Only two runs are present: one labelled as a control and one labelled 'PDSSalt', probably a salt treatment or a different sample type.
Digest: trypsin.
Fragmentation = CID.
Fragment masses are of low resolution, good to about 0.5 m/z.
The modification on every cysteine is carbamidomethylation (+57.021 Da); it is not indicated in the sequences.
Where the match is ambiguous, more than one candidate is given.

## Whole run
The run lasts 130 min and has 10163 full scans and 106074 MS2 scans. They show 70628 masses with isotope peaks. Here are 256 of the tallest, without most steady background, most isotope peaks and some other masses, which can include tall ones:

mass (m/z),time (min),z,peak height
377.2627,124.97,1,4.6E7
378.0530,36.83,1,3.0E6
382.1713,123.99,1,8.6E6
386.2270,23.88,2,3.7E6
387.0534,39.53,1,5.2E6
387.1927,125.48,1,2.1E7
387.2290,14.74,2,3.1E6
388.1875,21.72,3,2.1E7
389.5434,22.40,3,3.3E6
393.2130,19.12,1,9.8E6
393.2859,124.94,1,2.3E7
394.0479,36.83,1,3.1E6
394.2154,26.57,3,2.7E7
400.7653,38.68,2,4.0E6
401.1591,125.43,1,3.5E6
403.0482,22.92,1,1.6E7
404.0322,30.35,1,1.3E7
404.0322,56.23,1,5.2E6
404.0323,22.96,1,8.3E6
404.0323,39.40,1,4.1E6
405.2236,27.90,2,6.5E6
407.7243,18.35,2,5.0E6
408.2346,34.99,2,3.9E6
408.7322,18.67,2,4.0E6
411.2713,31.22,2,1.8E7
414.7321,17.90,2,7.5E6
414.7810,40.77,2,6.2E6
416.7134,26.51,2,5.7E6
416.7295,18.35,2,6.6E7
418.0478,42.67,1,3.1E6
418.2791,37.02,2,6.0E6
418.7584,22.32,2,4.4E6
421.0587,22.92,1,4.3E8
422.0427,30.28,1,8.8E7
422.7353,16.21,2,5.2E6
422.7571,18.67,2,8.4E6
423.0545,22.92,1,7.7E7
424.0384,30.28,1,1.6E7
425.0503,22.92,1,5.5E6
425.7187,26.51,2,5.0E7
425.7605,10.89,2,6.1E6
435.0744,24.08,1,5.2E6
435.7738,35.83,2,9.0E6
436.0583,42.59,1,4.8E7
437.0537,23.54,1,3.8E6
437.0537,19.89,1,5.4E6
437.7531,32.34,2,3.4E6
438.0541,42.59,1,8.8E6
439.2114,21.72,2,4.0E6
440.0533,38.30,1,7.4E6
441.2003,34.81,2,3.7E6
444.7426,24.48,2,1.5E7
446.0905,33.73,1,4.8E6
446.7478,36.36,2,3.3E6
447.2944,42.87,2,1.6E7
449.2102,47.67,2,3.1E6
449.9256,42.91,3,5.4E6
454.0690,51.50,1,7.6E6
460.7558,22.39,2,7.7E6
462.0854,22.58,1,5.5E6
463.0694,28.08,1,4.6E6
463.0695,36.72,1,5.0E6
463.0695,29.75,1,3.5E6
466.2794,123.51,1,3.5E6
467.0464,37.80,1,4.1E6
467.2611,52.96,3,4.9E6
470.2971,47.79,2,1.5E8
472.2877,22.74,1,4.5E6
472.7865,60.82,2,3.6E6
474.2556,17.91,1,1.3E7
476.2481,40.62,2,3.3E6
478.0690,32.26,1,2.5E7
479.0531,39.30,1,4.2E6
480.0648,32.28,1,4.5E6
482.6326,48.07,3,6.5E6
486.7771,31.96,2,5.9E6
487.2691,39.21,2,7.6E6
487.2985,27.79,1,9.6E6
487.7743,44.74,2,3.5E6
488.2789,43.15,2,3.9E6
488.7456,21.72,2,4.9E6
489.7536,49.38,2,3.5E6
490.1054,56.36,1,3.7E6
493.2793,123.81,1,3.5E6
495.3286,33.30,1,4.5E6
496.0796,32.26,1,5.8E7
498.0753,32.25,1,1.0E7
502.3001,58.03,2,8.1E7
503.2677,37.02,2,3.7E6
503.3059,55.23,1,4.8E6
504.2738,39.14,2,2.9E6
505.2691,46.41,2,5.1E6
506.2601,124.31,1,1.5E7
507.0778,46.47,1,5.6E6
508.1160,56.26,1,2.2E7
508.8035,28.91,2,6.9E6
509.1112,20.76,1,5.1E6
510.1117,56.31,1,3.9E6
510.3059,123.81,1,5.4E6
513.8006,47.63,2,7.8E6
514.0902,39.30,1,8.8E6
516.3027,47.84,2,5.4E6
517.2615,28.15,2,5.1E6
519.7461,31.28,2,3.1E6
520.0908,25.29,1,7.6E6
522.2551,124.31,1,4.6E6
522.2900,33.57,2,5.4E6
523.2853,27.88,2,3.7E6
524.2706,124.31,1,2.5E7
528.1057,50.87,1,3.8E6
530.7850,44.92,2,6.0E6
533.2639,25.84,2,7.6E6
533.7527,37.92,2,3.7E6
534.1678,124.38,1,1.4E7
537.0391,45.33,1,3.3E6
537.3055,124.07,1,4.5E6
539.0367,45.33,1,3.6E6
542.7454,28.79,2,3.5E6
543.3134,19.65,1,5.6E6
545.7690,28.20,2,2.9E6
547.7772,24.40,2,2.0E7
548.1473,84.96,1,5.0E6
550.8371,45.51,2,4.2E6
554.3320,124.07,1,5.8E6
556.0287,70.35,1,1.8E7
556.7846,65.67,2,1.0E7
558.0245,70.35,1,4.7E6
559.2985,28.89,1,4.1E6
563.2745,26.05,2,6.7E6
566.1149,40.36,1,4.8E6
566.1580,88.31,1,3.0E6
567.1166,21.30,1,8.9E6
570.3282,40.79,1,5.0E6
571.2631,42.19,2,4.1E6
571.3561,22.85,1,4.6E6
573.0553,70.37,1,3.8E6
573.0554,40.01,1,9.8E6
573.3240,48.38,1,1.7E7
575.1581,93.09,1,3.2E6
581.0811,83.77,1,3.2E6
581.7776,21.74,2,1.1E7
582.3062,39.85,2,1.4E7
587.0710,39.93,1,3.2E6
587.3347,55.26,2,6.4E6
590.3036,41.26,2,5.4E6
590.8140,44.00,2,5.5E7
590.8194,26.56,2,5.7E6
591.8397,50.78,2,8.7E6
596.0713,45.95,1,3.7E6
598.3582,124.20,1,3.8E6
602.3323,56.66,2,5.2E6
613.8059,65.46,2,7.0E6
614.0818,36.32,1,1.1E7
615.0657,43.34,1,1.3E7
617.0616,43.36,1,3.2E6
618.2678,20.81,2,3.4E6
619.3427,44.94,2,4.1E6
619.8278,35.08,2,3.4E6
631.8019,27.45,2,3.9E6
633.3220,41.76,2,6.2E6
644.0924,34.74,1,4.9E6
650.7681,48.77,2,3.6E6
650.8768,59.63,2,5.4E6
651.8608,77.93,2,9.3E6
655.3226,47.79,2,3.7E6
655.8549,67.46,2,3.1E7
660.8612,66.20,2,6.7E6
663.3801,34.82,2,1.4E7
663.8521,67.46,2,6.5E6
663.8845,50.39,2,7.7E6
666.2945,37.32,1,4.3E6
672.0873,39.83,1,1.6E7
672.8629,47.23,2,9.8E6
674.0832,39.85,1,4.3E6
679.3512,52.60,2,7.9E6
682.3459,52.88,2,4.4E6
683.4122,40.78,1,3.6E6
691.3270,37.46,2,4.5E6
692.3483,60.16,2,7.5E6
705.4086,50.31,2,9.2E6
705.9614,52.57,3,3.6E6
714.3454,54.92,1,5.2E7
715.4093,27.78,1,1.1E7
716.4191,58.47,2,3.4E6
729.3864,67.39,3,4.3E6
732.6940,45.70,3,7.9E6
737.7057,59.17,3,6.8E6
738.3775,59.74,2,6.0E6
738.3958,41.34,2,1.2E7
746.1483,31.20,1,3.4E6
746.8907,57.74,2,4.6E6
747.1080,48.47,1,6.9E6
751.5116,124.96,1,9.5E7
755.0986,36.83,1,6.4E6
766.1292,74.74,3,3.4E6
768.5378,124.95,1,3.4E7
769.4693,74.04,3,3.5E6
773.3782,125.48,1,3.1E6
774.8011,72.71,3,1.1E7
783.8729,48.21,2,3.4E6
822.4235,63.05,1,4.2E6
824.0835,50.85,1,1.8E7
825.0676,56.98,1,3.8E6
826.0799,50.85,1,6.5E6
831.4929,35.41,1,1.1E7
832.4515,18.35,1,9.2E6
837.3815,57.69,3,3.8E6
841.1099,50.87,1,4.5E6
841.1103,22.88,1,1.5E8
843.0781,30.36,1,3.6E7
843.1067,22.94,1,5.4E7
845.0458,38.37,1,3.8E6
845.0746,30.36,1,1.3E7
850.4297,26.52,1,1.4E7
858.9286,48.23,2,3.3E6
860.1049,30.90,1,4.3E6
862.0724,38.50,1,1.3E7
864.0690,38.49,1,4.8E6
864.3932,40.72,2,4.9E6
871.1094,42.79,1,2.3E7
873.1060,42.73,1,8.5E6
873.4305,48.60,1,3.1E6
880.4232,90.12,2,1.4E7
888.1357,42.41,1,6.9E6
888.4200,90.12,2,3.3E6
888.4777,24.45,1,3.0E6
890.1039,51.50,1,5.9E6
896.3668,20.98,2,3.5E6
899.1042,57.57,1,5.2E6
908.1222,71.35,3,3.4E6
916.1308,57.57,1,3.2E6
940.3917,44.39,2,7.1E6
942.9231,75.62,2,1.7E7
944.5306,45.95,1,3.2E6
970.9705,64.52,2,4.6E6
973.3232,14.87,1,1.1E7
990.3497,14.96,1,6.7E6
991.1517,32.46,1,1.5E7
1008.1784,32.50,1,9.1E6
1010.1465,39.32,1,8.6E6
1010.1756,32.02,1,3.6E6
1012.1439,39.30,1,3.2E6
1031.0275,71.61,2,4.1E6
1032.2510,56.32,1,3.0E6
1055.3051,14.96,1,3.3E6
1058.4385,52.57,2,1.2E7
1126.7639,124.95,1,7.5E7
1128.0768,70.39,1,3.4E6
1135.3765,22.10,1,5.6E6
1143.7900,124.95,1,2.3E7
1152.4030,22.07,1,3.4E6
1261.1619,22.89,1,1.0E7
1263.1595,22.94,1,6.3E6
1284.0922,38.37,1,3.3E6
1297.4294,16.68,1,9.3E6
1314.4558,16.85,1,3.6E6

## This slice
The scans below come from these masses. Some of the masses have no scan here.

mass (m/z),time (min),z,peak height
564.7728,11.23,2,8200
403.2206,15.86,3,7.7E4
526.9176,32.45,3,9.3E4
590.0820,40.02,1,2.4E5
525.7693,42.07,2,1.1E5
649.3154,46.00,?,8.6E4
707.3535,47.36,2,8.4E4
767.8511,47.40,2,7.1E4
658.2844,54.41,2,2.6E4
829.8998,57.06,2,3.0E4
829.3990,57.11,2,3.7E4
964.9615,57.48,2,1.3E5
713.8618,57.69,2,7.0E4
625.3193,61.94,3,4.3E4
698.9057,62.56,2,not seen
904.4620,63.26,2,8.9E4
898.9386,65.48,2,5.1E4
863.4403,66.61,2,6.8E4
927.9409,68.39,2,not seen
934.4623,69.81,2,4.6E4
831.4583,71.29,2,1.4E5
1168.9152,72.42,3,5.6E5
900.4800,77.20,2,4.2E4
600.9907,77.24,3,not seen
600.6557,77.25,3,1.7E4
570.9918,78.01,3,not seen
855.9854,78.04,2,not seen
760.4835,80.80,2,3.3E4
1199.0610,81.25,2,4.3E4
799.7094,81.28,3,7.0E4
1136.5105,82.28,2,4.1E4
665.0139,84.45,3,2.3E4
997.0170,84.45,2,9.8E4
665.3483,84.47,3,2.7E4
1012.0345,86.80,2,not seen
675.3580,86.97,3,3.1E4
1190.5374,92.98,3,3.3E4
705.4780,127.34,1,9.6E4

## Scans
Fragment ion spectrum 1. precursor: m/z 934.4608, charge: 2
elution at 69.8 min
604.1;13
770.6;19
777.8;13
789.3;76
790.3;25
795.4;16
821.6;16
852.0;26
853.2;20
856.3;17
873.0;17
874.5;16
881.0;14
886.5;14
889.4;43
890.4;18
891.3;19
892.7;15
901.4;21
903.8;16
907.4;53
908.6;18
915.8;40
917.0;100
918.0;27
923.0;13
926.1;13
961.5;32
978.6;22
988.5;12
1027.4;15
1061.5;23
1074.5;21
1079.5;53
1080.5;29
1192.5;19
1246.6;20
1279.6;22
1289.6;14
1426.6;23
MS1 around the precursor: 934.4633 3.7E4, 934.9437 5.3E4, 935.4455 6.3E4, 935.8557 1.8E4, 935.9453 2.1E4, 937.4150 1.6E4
Match: GHNDVVTAIATPIDNSPF
Match probability: 90%
What each peak is:
- y7, 789.3
- y7 isotope, 790.3
- b17++, 852.0
- b9-H2O, 889.4
- b9, 907.4
- y9, 961.5
- b10, 978.6
- b11-H2O, 1061.5
- y10, 1074.5
- b11, 1079.5
- b11 isotope, 1080.5
- y12, 1246.6
- b13, 1289.6

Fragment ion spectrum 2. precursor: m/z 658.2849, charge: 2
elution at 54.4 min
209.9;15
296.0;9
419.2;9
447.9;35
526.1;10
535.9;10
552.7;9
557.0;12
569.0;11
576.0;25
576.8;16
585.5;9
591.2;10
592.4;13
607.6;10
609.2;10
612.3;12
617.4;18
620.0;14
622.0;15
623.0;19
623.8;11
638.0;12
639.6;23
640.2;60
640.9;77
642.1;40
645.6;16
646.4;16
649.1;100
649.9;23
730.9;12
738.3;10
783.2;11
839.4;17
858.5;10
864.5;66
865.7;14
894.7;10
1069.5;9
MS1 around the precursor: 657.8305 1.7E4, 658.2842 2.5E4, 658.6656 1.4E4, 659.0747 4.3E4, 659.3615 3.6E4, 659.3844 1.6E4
Match: MDTETFGDFPR
Match probability: 99%
What each peak is:
- y3, 419.2
- y5, 591.2
- p-H2O++, 649.1
- y6, 738.3
- y7, 839.4
- y9, 1069.5

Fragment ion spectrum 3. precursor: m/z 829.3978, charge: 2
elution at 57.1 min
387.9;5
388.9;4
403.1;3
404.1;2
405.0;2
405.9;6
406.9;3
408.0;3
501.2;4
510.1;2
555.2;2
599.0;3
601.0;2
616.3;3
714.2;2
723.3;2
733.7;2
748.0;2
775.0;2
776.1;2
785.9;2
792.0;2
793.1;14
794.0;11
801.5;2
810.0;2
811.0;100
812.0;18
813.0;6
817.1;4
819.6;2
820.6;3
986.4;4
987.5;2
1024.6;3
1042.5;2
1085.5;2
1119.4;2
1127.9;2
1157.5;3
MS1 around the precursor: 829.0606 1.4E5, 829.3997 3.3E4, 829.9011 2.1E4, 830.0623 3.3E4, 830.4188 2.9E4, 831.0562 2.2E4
Match: EESNLVADLADPEQK
Match probability: 80%
What each peak is:
- y4, 501.2
- b5-H2O, 555.2
- y5, 616.3
- y9, 986.4
- y9 isotope, 987.5
- b10-H2O, 1024.6
- b10, 1042.5
- y10, 1085.5
- b11, 1157.5

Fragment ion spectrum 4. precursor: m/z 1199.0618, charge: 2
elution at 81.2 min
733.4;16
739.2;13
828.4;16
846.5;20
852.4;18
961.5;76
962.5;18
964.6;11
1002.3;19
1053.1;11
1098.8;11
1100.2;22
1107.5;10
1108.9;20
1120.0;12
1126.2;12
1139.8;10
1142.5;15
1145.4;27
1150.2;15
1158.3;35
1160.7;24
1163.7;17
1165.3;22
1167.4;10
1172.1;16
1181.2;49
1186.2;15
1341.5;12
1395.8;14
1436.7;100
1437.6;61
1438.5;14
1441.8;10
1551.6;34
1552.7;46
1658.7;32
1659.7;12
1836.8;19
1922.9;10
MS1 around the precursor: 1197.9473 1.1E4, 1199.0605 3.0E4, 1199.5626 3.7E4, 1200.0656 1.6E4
Match: VCCLSILDPGDSDIISTTTTTQ
Match probability: 90%
What each peak is:
- b6, 733.4
- y7, 739.2
- b7-H2O, 828.4
- b7, 846.5
- y8, 852.4
- b8, 961.5
- b8 isotope, 962.5
- y14, 1436.7
- y14 isotope, 1437.6
- y15, 1551.6
- b15, 1658.7
- b15 isotope, 1659.7

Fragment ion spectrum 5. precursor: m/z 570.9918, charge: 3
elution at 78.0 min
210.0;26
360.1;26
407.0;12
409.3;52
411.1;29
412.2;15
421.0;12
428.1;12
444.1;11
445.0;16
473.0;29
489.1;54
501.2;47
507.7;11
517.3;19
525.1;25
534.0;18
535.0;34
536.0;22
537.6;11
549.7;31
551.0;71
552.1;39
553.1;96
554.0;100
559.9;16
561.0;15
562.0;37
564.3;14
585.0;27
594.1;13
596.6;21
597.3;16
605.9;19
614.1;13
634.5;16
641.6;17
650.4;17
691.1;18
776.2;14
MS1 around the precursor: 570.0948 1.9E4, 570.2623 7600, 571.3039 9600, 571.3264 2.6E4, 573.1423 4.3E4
Match: AAVAVLGDLADTLGPISK
Match probability: 90%
What each peak is:
- y4, 444.1
- y5, 501.2
- y10++, 507.7
- b12++, 549.7
- b7-H2O, 564.3
- y12++, 594.1
- b13++, 605.9
- b14++, 634.5
- y13++, 650.4

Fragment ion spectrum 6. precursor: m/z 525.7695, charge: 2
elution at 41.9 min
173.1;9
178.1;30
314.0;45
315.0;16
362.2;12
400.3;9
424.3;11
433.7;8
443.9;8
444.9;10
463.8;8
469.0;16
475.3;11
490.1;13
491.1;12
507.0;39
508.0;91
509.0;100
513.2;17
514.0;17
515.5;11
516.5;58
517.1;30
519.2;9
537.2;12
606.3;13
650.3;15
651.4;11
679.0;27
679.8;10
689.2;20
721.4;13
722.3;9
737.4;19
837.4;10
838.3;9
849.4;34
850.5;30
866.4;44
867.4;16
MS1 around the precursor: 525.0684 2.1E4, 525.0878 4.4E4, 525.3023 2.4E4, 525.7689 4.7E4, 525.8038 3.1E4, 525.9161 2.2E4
Match: AIEMMLQSK
Match probability: 99%
What each peak is:
- b3, 314.0
- y3, 362.2
- y7++, 433.7
- y4, 475.3
- p-H2O++, 516.5
- y5, 606.3
- b6, 689.2
- y6, 737.4
- y7-NH3, 849.4
- y7, 866.4
- y7 isotope, 867.4

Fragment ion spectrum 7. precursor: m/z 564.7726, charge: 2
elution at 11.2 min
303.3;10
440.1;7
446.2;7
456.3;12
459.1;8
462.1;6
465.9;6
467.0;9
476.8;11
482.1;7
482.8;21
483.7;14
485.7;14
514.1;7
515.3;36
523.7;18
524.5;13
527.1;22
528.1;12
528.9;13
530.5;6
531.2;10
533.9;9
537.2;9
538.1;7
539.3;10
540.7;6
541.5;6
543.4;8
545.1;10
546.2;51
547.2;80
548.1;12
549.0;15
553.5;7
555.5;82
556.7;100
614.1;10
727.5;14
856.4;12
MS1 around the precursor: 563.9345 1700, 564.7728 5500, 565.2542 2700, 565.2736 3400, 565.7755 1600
Match: SANELSSHQR
Match probability: 99%
What each peak is:
- y2, 303.3
- y3, 440.1
- b5, 515.3
- y4, 527.1
- p-H2O++, 555.5
- p-NH3++, 556.7
- y5, 614.1
- y6, 727.5
- y7, 856.4

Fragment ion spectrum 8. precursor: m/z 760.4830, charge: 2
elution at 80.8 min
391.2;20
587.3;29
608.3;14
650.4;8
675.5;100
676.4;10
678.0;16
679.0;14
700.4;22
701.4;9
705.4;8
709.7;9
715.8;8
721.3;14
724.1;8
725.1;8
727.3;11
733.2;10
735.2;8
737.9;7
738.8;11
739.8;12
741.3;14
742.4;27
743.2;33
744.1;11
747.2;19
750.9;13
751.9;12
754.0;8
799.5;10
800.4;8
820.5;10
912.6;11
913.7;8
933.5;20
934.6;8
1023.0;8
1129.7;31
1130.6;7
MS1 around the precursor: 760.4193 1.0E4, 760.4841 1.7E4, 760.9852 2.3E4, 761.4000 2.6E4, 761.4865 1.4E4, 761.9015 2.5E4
Match: VAPIQVIVIPVPFK
Match probability: 90%
What each peak is:
- y3, 391.2
- y5, 587.3
- b6, 608.3
- y12++, 675.5
- y6, 700.4
- y6 isotope, 701.4
- b7, 721.3
- y7, 799.5
- b8, 820.5
- y8, 912.6
- y8 isotope, 913.7
- b9, 933.5
- b9 isotope, 934.6
- b11, 1129.7
- b11 isotope, 1130.6

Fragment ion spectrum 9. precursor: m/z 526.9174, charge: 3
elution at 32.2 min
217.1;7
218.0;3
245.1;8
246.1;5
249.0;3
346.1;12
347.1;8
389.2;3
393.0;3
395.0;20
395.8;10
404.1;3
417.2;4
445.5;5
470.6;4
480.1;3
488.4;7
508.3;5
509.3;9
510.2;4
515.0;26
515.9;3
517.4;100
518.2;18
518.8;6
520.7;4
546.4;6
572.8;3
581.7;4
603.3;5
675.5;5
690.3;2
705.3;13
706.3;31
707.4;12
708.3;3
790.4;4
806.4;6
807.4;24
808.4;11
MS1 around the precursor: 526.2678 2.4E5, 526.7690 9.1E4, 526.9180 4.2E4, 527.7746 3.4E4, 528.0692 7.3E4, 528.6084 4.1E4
Match: SETHALYSSDAIER
Match probability: 99%
What each peak is:
- b2, 217.1
- y4++, 245.1
- y6++, 346.1
- y7++, 389.2
- y3, 417.2
- y4, 488.4
- b5-H2O, 508.3
- b10++, 546.4
- y5, 603.3
- y6, 690.3

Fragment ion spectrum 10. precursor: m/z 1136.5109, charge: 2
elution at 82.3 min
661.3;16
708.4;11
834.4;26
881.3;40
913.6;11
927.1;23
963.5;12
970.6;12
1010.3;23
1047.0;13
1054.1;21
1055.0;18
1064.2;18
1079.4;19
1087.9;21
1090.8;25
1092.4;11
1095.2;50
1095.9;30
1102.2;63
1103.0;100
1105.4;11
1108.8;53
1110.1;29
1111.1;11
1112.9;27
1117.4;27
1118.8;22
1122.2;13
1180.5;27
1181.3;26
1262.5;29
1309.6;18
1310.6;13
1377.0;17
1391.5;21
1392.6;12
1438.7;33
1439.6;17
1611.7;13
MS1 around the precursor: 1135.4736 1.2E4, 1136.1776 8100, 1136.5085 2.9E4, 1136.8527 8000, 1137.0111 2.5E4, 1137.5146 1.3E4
Match: GYELEEIEEGIEGYDELER
Match probability: 90%
What each peak is:
- y5, 661.3
- b7, 834.4
- y7, 881.3
- b8, 963.5
- y8, 1010.3
- b9, 1092.4
- y10, 1180.5
- b11, 1262.5
- y11, 1309.6
- y11 isotope, 1310.6
- b12, 1391.5
- b12 isotope, 1392.6
- y12, 1438.7
- y12 isotope, 1439.6
- b14, 1611.7

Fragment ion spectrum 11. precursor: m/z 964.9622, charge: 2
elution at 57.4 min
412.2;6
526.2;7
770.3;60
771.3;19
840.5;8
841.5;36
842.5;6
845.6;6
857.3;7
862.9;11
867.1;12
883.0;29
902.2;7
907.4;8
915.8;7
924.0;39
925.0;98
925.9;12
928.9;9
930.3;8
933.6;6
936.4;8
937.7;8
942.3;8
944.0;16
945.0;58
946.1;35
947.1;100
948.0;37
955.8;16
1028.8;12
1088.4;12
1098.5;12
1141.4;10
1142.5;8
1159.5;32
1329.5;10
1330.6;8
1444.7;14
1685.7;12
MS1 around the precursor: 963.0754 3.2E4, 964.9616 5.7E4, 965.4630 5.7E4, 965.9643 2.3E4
Match: SGLNLDCAEQAPFNPAPK
Match probability: 90%
What each peak is:
- y4, 412.2
- y5, 526.2
- y7, 770.3
- y7 isotope, 771.3
- y8, 841.5
- y8 isotope, 842.5
- b9-H2O, 942.3
- p-H2O++, 955.8
- b10, 1088.4
- y10, 1098.5
- b11-H2O, 1141.4
- b11, 1159.5
- y12, 1329.5
- y12 isotope, 1330.6
- y13, 1444.7
- b16, 1685.7

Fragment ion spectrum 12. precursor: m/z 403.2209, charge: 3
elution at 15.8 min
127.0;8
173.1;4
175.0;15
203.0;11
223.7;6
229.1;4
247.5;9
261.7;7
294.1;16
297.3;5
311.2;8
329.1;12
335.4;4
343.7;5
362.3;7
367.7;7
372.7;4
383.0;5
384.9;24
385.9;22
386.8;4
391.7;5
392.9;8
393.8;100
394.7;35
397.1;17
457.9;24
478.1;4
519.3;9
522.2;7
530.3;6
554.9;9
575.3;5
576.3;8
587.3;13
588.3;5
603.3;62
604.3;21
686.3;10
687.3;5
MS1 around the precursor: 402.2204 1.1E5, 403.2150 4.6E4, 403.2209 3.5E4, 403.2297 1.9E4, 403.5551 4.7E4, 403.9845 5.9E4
Match: RHPMVGNQLR
Match probability: 99%
What each peak is:
- y1, 175.0
- b4++, 261.7
- b2 or y5++, 294.1
- b5++, 311.2
- y6++, 343.7
- y8++, 457.9
- b4, 522.2
- y4, 530.3
- y5, 587.3
- y5 isotope, 588.3
- b5-H2O, 603.3
- b5-H2O isotope, 604.3
- y6, 686.3
- y6 isotope, 687.3

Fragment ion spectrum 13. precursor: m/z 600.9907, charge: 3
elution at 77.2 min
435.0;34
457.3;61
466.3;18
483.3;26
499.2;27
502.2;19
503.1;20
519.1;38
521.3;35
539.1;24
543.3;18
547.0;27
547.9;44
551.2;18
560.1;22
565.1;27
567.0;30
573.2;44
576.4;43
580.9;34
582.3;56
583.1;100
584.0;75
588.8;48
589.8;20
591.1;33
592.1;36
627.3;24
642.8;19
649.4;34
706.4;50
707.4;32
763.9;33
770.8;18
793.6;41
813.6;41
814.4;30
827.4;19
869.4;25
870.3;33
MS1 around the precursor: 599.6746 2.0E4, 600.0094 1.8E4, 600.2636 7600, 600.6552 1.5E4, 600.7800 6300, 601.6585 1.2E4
Match: TLTSLSGVTAYGFDLVR picked at isotope +1
Match probability: 90%
What each peak is:
- b10++, 466.3
- y4, 502.2
- y9++, 521.3
- b11++, 547.9
- b12++, 576.4
- y12++, 642.8
- y5, 649.4
- y6, 706.4
- b15++, 763.9
- y15++, 793.6
- b16++, 813.6
- y7, 869.4

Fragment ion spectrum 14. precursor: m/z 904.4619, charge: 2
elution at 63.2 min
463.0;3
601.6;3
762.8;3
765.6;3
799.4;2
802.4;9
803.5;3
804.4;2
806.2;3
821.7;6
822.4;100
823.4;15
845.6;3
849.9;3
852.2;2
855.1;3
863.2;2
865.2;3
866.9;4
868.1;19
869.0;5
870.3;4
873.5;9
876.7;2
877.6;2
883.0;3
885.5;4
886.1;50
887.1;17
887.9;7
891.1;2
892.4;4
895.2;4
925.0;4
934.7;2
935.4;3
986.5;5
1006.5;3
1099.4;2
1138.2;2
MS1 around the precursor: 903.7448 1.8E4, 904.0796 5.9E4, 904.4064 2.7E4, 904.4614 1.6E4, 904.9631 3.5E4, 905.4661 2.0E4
Match: SYTNQDLIASLNLNNK
Match probability: 65%
What each peak is:
- y7, 802.4
- y7 isotope, 803.5
- b7, 822.4
- b7 isotope, 823.4
- y8, 873.5
- b8, 935.4
- y9, 986.5
- b9, 1006.5

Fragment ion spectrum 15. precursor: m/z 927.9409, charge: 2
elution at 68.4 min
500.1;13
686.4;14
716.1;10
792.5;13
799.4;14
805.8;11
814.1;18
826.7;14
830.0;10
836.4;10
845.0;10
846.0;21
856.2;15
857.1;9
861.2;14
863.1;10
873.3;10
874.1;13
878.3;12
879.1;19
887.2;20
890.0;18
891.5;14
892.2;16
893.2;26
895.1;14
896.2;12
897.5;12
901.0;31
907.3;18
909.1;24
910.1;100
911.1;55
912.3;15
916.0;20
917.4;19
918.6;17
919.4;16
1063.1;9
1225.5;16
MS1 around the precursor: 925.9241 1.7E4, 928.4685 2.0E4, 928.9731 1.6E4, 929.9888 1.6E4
Match: SVVEDSFEYLDAPVER
Match probability: 70%
What each peak is:
- y4, 500.1
- y6, 686.4
- y7, 799.4
- b8, 893.2

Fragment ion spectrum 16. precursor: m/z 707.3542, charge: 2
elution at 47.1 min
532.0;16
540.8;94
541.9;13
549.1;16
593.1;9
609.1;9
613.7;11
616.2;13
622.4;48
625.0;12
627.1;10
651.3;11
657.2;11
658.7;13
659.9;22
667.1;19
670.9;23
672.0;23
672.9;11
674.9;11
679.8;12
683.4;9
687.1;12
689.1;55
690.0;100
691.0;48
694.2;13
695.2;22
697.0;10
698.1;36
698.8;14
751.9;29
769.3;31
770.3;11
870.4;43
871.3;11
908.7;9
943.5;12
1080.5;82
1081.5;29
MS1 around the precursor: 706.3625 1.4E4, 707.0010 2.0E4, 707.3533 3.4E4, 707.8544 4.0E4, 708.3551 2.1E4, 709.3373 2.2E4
Match: IGYPITGYGTESR
Match probability: 99%
What each peak is:
- y10++, 540.8
- y5, 549.1
- y11++, 622.4
- p-H2O++, 698.1
- y7, 769.3
- y7 isotope, 770.3
- y8, 870.4
- y8 isotope, 871.3
- y10, 1080.5
- y10 isotope, 1081.5

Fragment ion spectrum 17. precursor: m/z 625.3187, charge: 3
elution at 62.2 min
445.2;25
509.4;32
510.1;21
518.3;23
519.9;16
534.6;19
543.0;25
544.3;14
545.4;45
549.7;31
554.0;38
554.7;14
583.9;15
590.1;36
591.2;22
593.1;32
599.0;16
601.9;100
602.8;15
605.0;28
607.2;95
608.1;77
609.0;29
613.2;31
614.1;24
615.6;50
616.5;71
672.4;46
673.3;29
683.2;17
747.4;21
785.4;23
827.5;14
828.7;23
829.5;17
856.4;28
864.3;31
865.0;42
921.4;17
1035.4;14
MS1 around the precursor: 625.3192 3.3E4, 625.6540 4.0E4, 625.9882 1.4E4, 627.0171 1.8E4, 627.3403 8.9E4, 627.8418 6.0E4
Match: HQIGPDQIEALYQYAK
Match probability: 99%
What each peak is:
- b8++, 445.2
- y4, 509.4
- b9++, 510.1
- b10++, 545.4
- y9++, 549.7
- b11++, 601.9
- y10-H2O++, 605.0
- y5, 672.4
- b12++, 683.2
- b13++, 747.4
- y6, 785.4
- y7, 856.4
- b15++, 864.3

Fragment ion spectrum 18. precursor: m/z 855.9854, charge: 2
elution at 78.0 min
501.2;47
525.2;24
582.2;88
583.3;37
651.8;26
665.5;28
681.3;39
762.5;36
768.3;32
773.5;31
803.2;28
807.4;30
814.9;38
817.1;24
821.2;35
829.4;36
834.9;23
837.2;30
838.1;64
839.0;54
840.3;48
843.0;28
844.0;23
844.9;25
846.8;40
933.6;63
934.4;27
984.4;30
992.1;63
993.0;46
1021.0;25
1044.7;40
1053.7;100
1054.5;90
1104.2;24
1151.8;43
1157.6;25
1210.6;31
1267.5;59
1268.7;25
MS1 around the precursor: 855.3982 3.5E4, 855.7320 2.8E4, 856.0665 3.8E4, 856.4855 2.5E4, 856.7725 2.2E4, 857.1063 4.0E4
Match: AAVAVLGDLADTLGPISK
Match probability: 60%
What each peak is:
- y5, 501.2
- b6, 525.2
- b7, 582.2
- b7 isotope, 583.3
- p-H2O++, 846.8
- b13, 1210.6
- b14, 1267.5
- b14 isotope, 1268.7

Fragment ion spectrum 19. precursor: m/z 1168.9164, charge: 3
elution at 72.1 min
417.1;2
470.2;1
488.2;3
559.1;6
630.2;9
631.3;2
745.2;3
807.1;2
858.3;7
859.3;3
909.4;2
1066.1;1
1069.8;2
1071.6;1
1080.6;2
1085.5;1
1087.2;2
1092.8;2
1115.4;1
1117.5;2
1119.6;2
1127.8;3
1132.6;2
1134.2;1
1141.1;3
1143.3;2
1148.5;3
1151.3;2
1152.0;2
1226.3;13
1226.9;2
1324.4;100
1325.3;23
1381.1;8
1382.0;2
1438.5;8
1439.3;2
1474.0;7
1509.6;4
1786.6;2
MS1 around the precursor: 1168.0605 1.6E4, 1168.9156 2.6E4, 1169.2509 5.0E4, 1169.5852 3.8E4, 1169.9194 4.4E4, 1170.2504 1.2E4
Match: [+42.0106]-STDAAAADIPVPQVEATADPVAETTAAAAAGDAKPAK
Match probability: 60%
What each peak is:
- b4, 417.1
- b5, 488.2
- b6, 559.1
- b7, 630.2
- b7 isotope, 631.3
- b8, 745.2
- b9, 858.3
- b9 isotope, 859.3
- y26++, 1226.3
- y28++, 1324.4
- y29++, 1381.1
- y30++ or b31++, 1438.5
- y31++, 1474.0
- y32++, 1509.6

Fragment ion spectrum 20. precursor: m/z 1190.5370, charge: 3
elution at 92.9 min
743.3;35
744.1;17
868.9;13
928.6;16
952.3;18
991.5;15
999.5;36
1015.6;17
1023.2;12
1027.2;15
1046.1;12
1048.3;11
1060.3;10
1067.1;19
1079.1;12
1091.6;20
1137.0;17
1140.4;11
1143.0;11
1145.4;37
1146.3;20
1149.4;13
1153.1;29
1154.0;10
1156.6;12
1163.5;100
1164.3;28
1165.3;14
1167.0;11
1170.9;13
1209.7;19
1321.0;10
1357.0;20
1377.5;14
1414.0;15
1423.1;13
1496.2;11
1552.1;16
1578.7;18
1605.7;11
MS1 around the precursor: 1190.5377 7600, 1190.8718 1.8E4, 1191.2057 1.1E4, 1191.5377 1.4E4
Match: DAEVYEEDLVDYDEEVENAVDGAAANPSVDVVK picked at isotope +1
Match probability: 60%
What each peak is:
- y7, 743.3
- y7 isotope, 744.1
- y9, 928.6
- y10, 999.5
- b18++, 1079.1
- b10, 1163.5
- b10 isotope, 1164.3
- b24++, 1321.0
- b25++, 1357.0
- b26++, 1414.0
- y28++, 1496.2

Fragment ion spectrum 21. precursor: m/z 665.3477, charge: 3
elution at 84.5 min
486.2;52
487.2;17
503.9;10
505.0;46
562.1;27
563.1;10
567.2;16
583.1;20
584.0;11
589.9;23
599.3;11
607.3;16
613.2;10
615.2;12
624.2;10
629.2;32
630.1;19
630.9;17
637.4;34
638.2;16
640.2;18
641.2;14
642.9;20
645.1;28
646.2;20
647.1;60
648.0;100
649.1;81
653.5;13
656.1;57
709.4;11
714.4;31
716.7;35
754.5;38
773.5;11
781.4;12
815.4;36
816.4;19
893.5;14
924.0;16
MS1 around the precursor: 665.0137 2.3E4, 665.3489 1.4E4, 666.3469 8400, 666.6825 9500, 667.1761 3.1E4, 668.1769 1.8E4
Match: GYNNIFAIGDITDIPEIK picked at isotope +1
Match probability: 90%
What each peak is:
- y4, 486.2
- y4 isotope, 487.2
- b5, 562.1
- b5 isotope, 563.1
- b11++, 589.9
- y5, 599.3
- y11++, 607.3
- b12++, 640.2
- y12++, 642.9
- b6, 709.4
- y6, 714.4
- y13++, 716.7
- b14++, 754.5
- y7, 815.4
- y7 isotope, 816.4
- b8, 893.5
- b17++, 924.0

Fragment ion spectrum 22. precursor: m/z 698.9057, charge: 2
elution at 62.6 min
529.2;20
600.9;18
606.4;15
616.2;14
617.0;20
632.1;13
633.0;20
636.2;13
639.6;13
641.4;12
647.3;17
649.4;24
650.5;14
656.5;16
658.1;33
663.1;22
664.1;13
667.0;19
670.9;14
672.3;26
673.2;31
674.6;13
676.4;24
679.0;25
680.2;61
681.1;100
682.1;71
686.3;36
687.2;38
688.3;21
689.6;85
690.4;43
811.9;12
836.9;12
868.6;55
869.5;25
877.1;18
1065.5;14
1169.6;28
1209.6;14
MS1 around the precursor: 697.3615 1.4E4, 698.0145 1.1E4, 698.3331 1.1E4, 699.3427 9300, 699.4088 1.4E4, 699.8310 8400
Match: INSDVPLTLSLPK
Match probability: 90%
What each peak is:
- b5, 529.2
- y6-NH3, 641.4
- y6, 658.1
- p-H2O++, 689.6
- y8, 868.6
- y8 isotope, 869.5
- y10-NH3, 1065.5
- y11, 1169.6

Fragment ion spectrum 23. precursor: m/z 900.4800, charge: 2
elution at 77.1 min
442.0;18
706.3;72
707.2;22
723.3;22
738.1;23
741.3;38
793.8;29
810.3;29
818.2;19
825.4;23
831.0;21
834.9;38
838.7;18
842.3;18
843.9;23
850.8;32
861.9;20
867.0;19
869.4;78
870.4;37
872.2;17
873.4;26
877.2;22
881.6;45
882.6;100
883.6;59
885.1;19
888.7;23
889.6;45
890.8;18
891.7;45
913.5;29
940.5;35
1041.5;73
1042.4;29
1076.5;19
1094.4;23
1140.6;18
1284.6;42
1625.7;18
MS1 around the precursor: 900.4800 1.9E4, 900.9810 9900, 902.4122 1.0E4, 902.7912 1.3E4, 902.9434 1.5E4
Match: TLTSLSGVTAYGFDLVR
Match probability: 99%
What each peak is:
- y6, 706.3
- y6 isotope, 707.2
- b8-H2O, 741.3
- y15++, 793.8
- y7, 869.4
- y7 isotope, 870.4
- p-H2O++, 891.7
- b10-H2O, 913.5
- y8, 940.5
- y9, 1041.5
- y9 isotope, 1042.4
- b11-H2O, 1076.5
- b11, 1094.4
- y10, 1140.6
- y12, 1284.6
- b16, 1625.7

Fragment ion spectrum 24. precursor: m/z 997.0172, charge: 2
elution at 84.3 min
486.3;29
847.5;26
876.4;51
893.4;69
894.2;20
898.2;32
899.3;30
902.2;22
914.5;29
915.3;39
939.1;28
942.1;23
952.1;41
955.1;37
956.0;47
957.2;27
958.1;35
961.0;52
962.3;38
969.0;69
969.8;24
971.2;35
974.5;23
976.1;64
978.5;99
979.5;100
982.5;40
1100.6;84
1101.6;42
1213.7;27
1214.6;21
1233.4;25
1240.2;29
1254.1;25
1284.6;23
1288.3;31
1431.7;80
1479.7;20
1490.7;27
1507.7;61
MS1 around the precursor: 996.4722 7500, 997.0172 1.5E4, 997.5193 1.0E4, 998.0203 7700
Match: GYNNIFAIGDITDIPEIK
Match probability: 90%
What each peak is:
- y4, 486.3
- b8-NH3, 876.4
- b8, 893.4
- b8 isotope, 894.2
- y17++, 969.0
- y10, 1100.6
- y10 isotope, 1101.6
- y11, 1213.7
- y11 isotope, 1214.6
- y12, 1284.6
- y13, 1431.7
- a14, 1479.7
- b14-NH3, 1490.7
- b14, 1507.7

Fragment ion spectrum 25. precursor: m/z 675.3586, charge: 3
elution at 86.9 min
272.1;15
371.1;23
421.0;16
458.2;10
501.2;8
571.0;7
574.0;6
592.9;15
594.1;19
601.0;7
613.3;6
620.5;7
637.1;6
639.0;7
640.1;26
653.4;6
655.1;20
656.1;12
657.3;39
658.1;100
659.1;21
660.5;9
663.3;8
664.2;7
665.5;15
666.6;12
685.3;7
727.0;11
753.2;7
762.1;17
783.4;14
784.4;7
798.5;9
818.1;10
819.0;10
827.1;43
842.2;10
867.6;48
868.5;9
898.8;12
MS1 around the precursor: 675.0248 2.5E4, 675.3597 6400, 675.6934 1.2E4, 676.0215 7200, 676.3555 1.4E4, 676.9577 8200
Match: ASDLNPVWNEVLNLSVPR picked at isotope +1
Match probability: 99%
What each peak is:
- y2, 272.1
- y3, 371.1
- y4, 458.2
- b5, 501.2
- y10++, 571.0
- b11++, 613.3
- y6, 685.3
- b13++, 727.0
- y13++, 762.1
- b14++, 783.4
- y7, 798.5
- b15-H2O++, 818.1
- b15++, 827.1
- b16-H2O++, 867.6

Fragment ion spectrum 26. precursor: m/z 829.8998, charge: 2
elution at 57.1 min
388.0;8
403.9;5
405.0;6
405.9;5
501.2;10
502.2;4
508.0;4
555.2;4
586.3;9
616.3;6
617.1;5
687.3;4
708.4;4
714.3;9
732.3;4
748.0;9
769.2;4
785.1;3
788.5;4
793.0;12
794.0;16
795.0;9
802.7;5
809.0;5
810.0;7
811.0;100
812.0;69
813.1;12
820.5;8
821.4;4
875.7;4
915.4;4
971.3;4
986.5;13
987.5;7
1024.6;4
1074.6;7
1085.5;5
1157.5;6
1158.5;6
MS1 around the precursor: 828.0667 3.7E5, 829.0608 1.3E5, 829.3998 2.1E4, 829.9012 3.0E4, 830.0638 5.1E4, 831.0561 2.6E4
Match: EESNLVADLADPEQK picked at isotope +1
Match probability: 90%
What each peak is:
- y4, 501.2
- y4 isotope, 502.2
- b5-H2O, 555.2
- y5, 616.3
- y6, 687.3
- p-H2O++, 820.5
- y8, 915.4
- b9, 971.3
- y9, 986.5
- y9 isotope, 987.5
- b10-H2O, 1024.6
- y10, 1085.5
- b11, 1157.5

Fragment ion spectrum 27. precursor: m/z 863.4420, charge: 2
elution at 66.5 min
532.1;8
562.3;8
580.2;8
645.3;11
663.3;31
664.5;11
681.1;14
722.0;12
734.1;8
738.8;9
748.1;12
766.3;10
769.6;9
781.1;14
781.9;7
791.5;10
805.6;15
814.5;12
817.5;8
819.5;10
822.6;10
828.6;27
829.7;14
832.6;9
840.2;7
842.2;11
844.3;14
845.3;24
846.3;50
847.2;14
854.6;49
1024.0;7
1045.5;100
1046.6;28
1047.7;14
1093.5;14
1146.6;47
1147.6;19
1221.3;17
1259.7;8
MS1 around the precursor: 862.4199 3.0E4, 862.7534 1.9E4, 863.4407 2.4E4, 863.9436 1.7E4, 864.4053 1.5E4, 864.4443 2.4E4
Match: YMATLTPPIEGYIEK
Match probability: 90%
What each peak is:
- b5-H2O, 562.3
- b5, 580.2
- b6-H2O, 663.3
- b6 or y12++, 681.1
- p-H2O++, 854.6
- y9, 1045.5
- y9 isotope, 1046.6
- y10, 1146.6
- y10 isotope, 1147.6
- y11, 1259.7

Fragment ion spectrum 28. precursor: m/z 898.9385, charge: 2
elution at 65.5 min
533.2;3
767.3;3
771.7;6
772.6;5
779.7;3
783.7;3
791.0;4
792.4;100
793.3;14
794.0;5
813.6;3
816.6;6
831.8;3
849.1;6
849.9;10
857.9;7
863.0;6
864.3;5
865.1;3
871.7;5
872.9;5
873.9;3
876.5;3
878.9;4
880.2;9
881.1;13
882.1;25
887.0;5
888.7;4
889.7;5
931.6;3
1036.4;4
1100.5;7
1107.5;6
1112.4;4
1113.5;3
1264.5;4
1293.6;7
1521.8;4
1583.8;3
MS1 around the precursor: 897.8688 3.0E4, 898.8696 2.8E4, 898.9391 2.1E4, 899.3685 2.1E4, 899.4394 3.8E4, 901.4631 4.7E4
Match: FQDLGEAYQVLSDPSK
Match probability: 90%
What each peak is:
- y9, 1036.4
- y10, 1107.5
- b11, 1264.5
- y12, 1293.6
- y14, 1521.8

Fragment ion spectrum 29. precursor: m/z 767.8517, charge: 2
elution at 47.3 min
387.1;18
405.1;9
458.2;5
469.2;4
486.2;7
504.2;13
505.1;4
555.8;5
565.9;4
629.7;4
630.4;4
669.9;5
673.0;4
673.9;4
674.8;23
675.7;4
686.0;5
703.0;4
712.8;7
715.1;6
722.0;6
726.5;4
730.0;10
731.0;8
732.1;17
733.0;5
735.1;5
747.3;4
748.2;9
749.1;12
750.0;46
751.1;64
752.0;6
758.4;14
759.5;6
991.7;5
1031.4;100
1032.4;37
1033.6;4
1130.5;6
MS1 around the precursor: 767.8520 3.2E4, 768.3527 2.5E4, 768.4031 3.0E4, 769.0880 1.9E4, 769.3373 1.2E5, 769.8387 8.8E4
Match: EFQVPEGCDAGGIR
Match probability: 90%
What each peak is:
- b3-H2O, 387.1
- b3, 405.1
- b4-H2O, 486.2
- b4, 504.2
- b4 isotope, 505.1
- y11++, 565.9
- y12++, 629.7
- y7, 748.2
- y10, 1031.4
- y10 isotope, 1032.4
- y11, 1130.5

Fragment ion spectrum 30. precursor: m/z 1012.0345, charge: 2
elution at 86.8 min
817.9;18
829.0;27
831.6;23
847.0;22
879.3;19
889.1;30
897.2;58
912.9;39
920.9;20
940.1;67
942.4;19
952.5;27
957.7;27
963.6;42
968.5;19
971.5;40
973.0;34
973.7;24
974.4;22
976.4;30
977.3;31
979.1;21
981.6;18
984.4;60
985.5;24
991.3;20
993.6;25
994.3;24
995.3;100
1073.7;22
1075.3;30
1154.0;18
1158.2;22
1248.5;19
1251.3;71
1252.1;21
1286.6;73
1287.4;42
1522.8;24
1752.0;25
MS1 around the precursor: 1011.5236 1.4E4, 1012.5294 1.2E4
Match: ASDLNPVWNEVLNLSVPR
Match probability: 55%
What each peak is:
- y17++, 976.4
- y13, 1522.8
- b16, 1752.0

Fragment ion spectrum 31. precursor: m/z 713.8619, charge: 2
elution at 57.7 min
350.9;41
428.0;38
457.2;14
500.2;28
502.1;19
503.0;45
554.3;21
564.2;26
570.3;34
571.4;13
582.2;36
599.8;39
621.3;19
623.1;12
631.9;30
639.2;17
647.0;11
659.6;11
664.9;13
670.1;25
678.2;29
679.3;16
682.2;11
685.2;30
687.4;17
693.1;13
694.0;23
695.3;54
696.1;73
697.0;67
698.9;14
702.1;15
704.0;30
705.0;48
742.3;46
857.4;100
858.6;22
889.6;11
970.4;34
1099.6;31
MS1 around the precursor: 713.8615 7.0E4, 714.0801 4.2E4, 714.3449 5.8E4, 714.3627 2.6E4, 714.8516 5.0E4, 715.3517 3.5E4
Match: DLVEIDPINNER
Match probability: 90%
What each peak is:
- b4, 457.2
- b5, 570.3
- b5 isotope, 571.4
- y10++, 599.8
- b6, 685.2
- p-H2O++, 705.0
- y6, 742.3
- y7, 857.4
- y8, 970.4
- y9, 1099.6

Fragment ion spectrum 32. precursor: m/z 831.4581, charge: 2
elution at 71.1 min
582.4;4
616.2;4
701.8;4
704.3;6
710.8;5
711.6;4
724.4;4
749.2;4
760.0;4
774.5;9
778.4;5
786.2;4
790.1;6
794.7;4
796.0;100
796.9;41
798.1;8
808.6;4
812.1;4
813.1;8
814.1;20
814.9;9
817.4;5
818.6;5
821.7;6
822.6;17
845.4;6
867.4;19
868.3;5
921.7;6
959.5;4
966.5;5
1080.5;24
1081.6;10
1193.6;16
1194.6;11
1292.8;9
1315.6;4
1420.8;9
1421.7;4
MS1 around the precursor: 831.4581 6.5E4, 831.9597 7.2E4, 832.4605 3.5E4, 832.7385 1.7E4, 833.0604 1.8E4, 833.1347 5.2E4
Match: LQQVLNVYDEILSK
Match probability: 99%
What each peak is:
- b5, 582.4
- y6, 704.3
- y12++, 710.8
- b7-NH3, 778.4
- p-H2O++, 822.6
- y7, 867.4
- y7 isotope, 868.3
- y8, 966.5
- y9, 1080.5
- y9 isotope, 1081.6
- y10, 1193.6
- y10 isotope, 1194.6
- y11, 1292.8
- b11, 1315.6
- y12, 1420.8
- y12 isotope, 1421.7

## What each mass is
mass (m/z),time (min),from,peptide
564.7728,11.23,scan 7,SANELSSHQR
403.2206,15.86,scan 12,RHPMVGNQLR
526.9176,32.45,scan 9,SETHALYSSDAIER
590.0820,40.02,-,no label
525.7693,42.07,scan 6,AIEMMLQSK
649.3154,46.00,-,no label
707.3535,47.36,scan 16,IGYPITGYGTESR
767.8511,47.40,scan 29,EFQVPEGCDAGGIR
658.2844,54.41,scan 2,MDTETFGDFPR
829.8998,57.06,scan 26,EESNLVADLADPEQK picked at isotope +1
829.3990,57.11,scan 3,EESNLVADLADPEQK (uncertain)
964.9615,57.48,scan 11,SGLNLDCAEQAPFNPAPK
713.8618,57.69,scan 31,DLVEIDPINNER
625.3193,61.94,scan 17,HQIGPDQIEALYQYAK
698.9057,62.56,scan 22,INSDVPLTLSLPK
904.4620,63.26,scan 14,SYTNQDLIASLNLNNK (uncertain)
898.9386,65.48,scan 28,FQDLGEAYQVLSDPSK
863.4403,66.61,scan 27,YMATLTPPIEGYIEK
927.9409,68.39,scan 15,SVVEDSFEYLDAPVER (uncertain)
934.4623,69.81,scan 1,GHNDVVTAIATPIDNSPF
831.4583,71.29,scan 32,LQQVLNVYDEILSK
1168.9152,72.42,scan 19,[+42.0106]-STDAAAADIPVPQVEATADPVAETTAAAAAGDAKPAK (uncertain)
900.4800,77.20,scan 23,TLTSLSGVTAYGFDLVR
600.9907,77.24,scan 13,TLTSLSGVTAYGFDLVR picked at isotope +1
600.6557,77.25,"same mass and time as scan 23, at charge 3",TLTSLSGVTAYGFDLVR
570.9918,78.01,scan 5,AAVAVLGDLADTLGPISK
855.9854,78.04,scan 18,AAVAVLGDLADTLGPISK (uncertain)
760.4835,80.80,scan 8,VAPIQVIVIPVPFK
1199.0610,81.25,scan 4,VCCLSILDPGDSDIISTTTTTQ
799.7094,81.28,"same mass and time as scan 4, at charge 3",VCCLSILDPGDSDIISTTTTTQ
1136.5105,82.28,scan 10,GYELEEIEEGIEGYDELER
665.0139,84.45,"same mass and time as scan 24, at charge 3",GYNNIFAIGDITDIPEIK
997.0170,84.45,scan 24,GYNNIFAIGDITDIPEIK
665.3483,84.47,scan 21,GYNNIFAIGDITDIPEIK picked at isotope +1
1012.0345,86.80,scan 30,ASDLNPVWNEVLNLSVPR (uncertain)
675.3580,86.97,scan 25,ASDLNPVWNEVLNLSVPR picked at isotope +1
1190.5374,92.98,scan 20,DAEVYEEDLVDYDEEVENAVDGAAANPSVDVVK picked at isotope +1 (uncertain)
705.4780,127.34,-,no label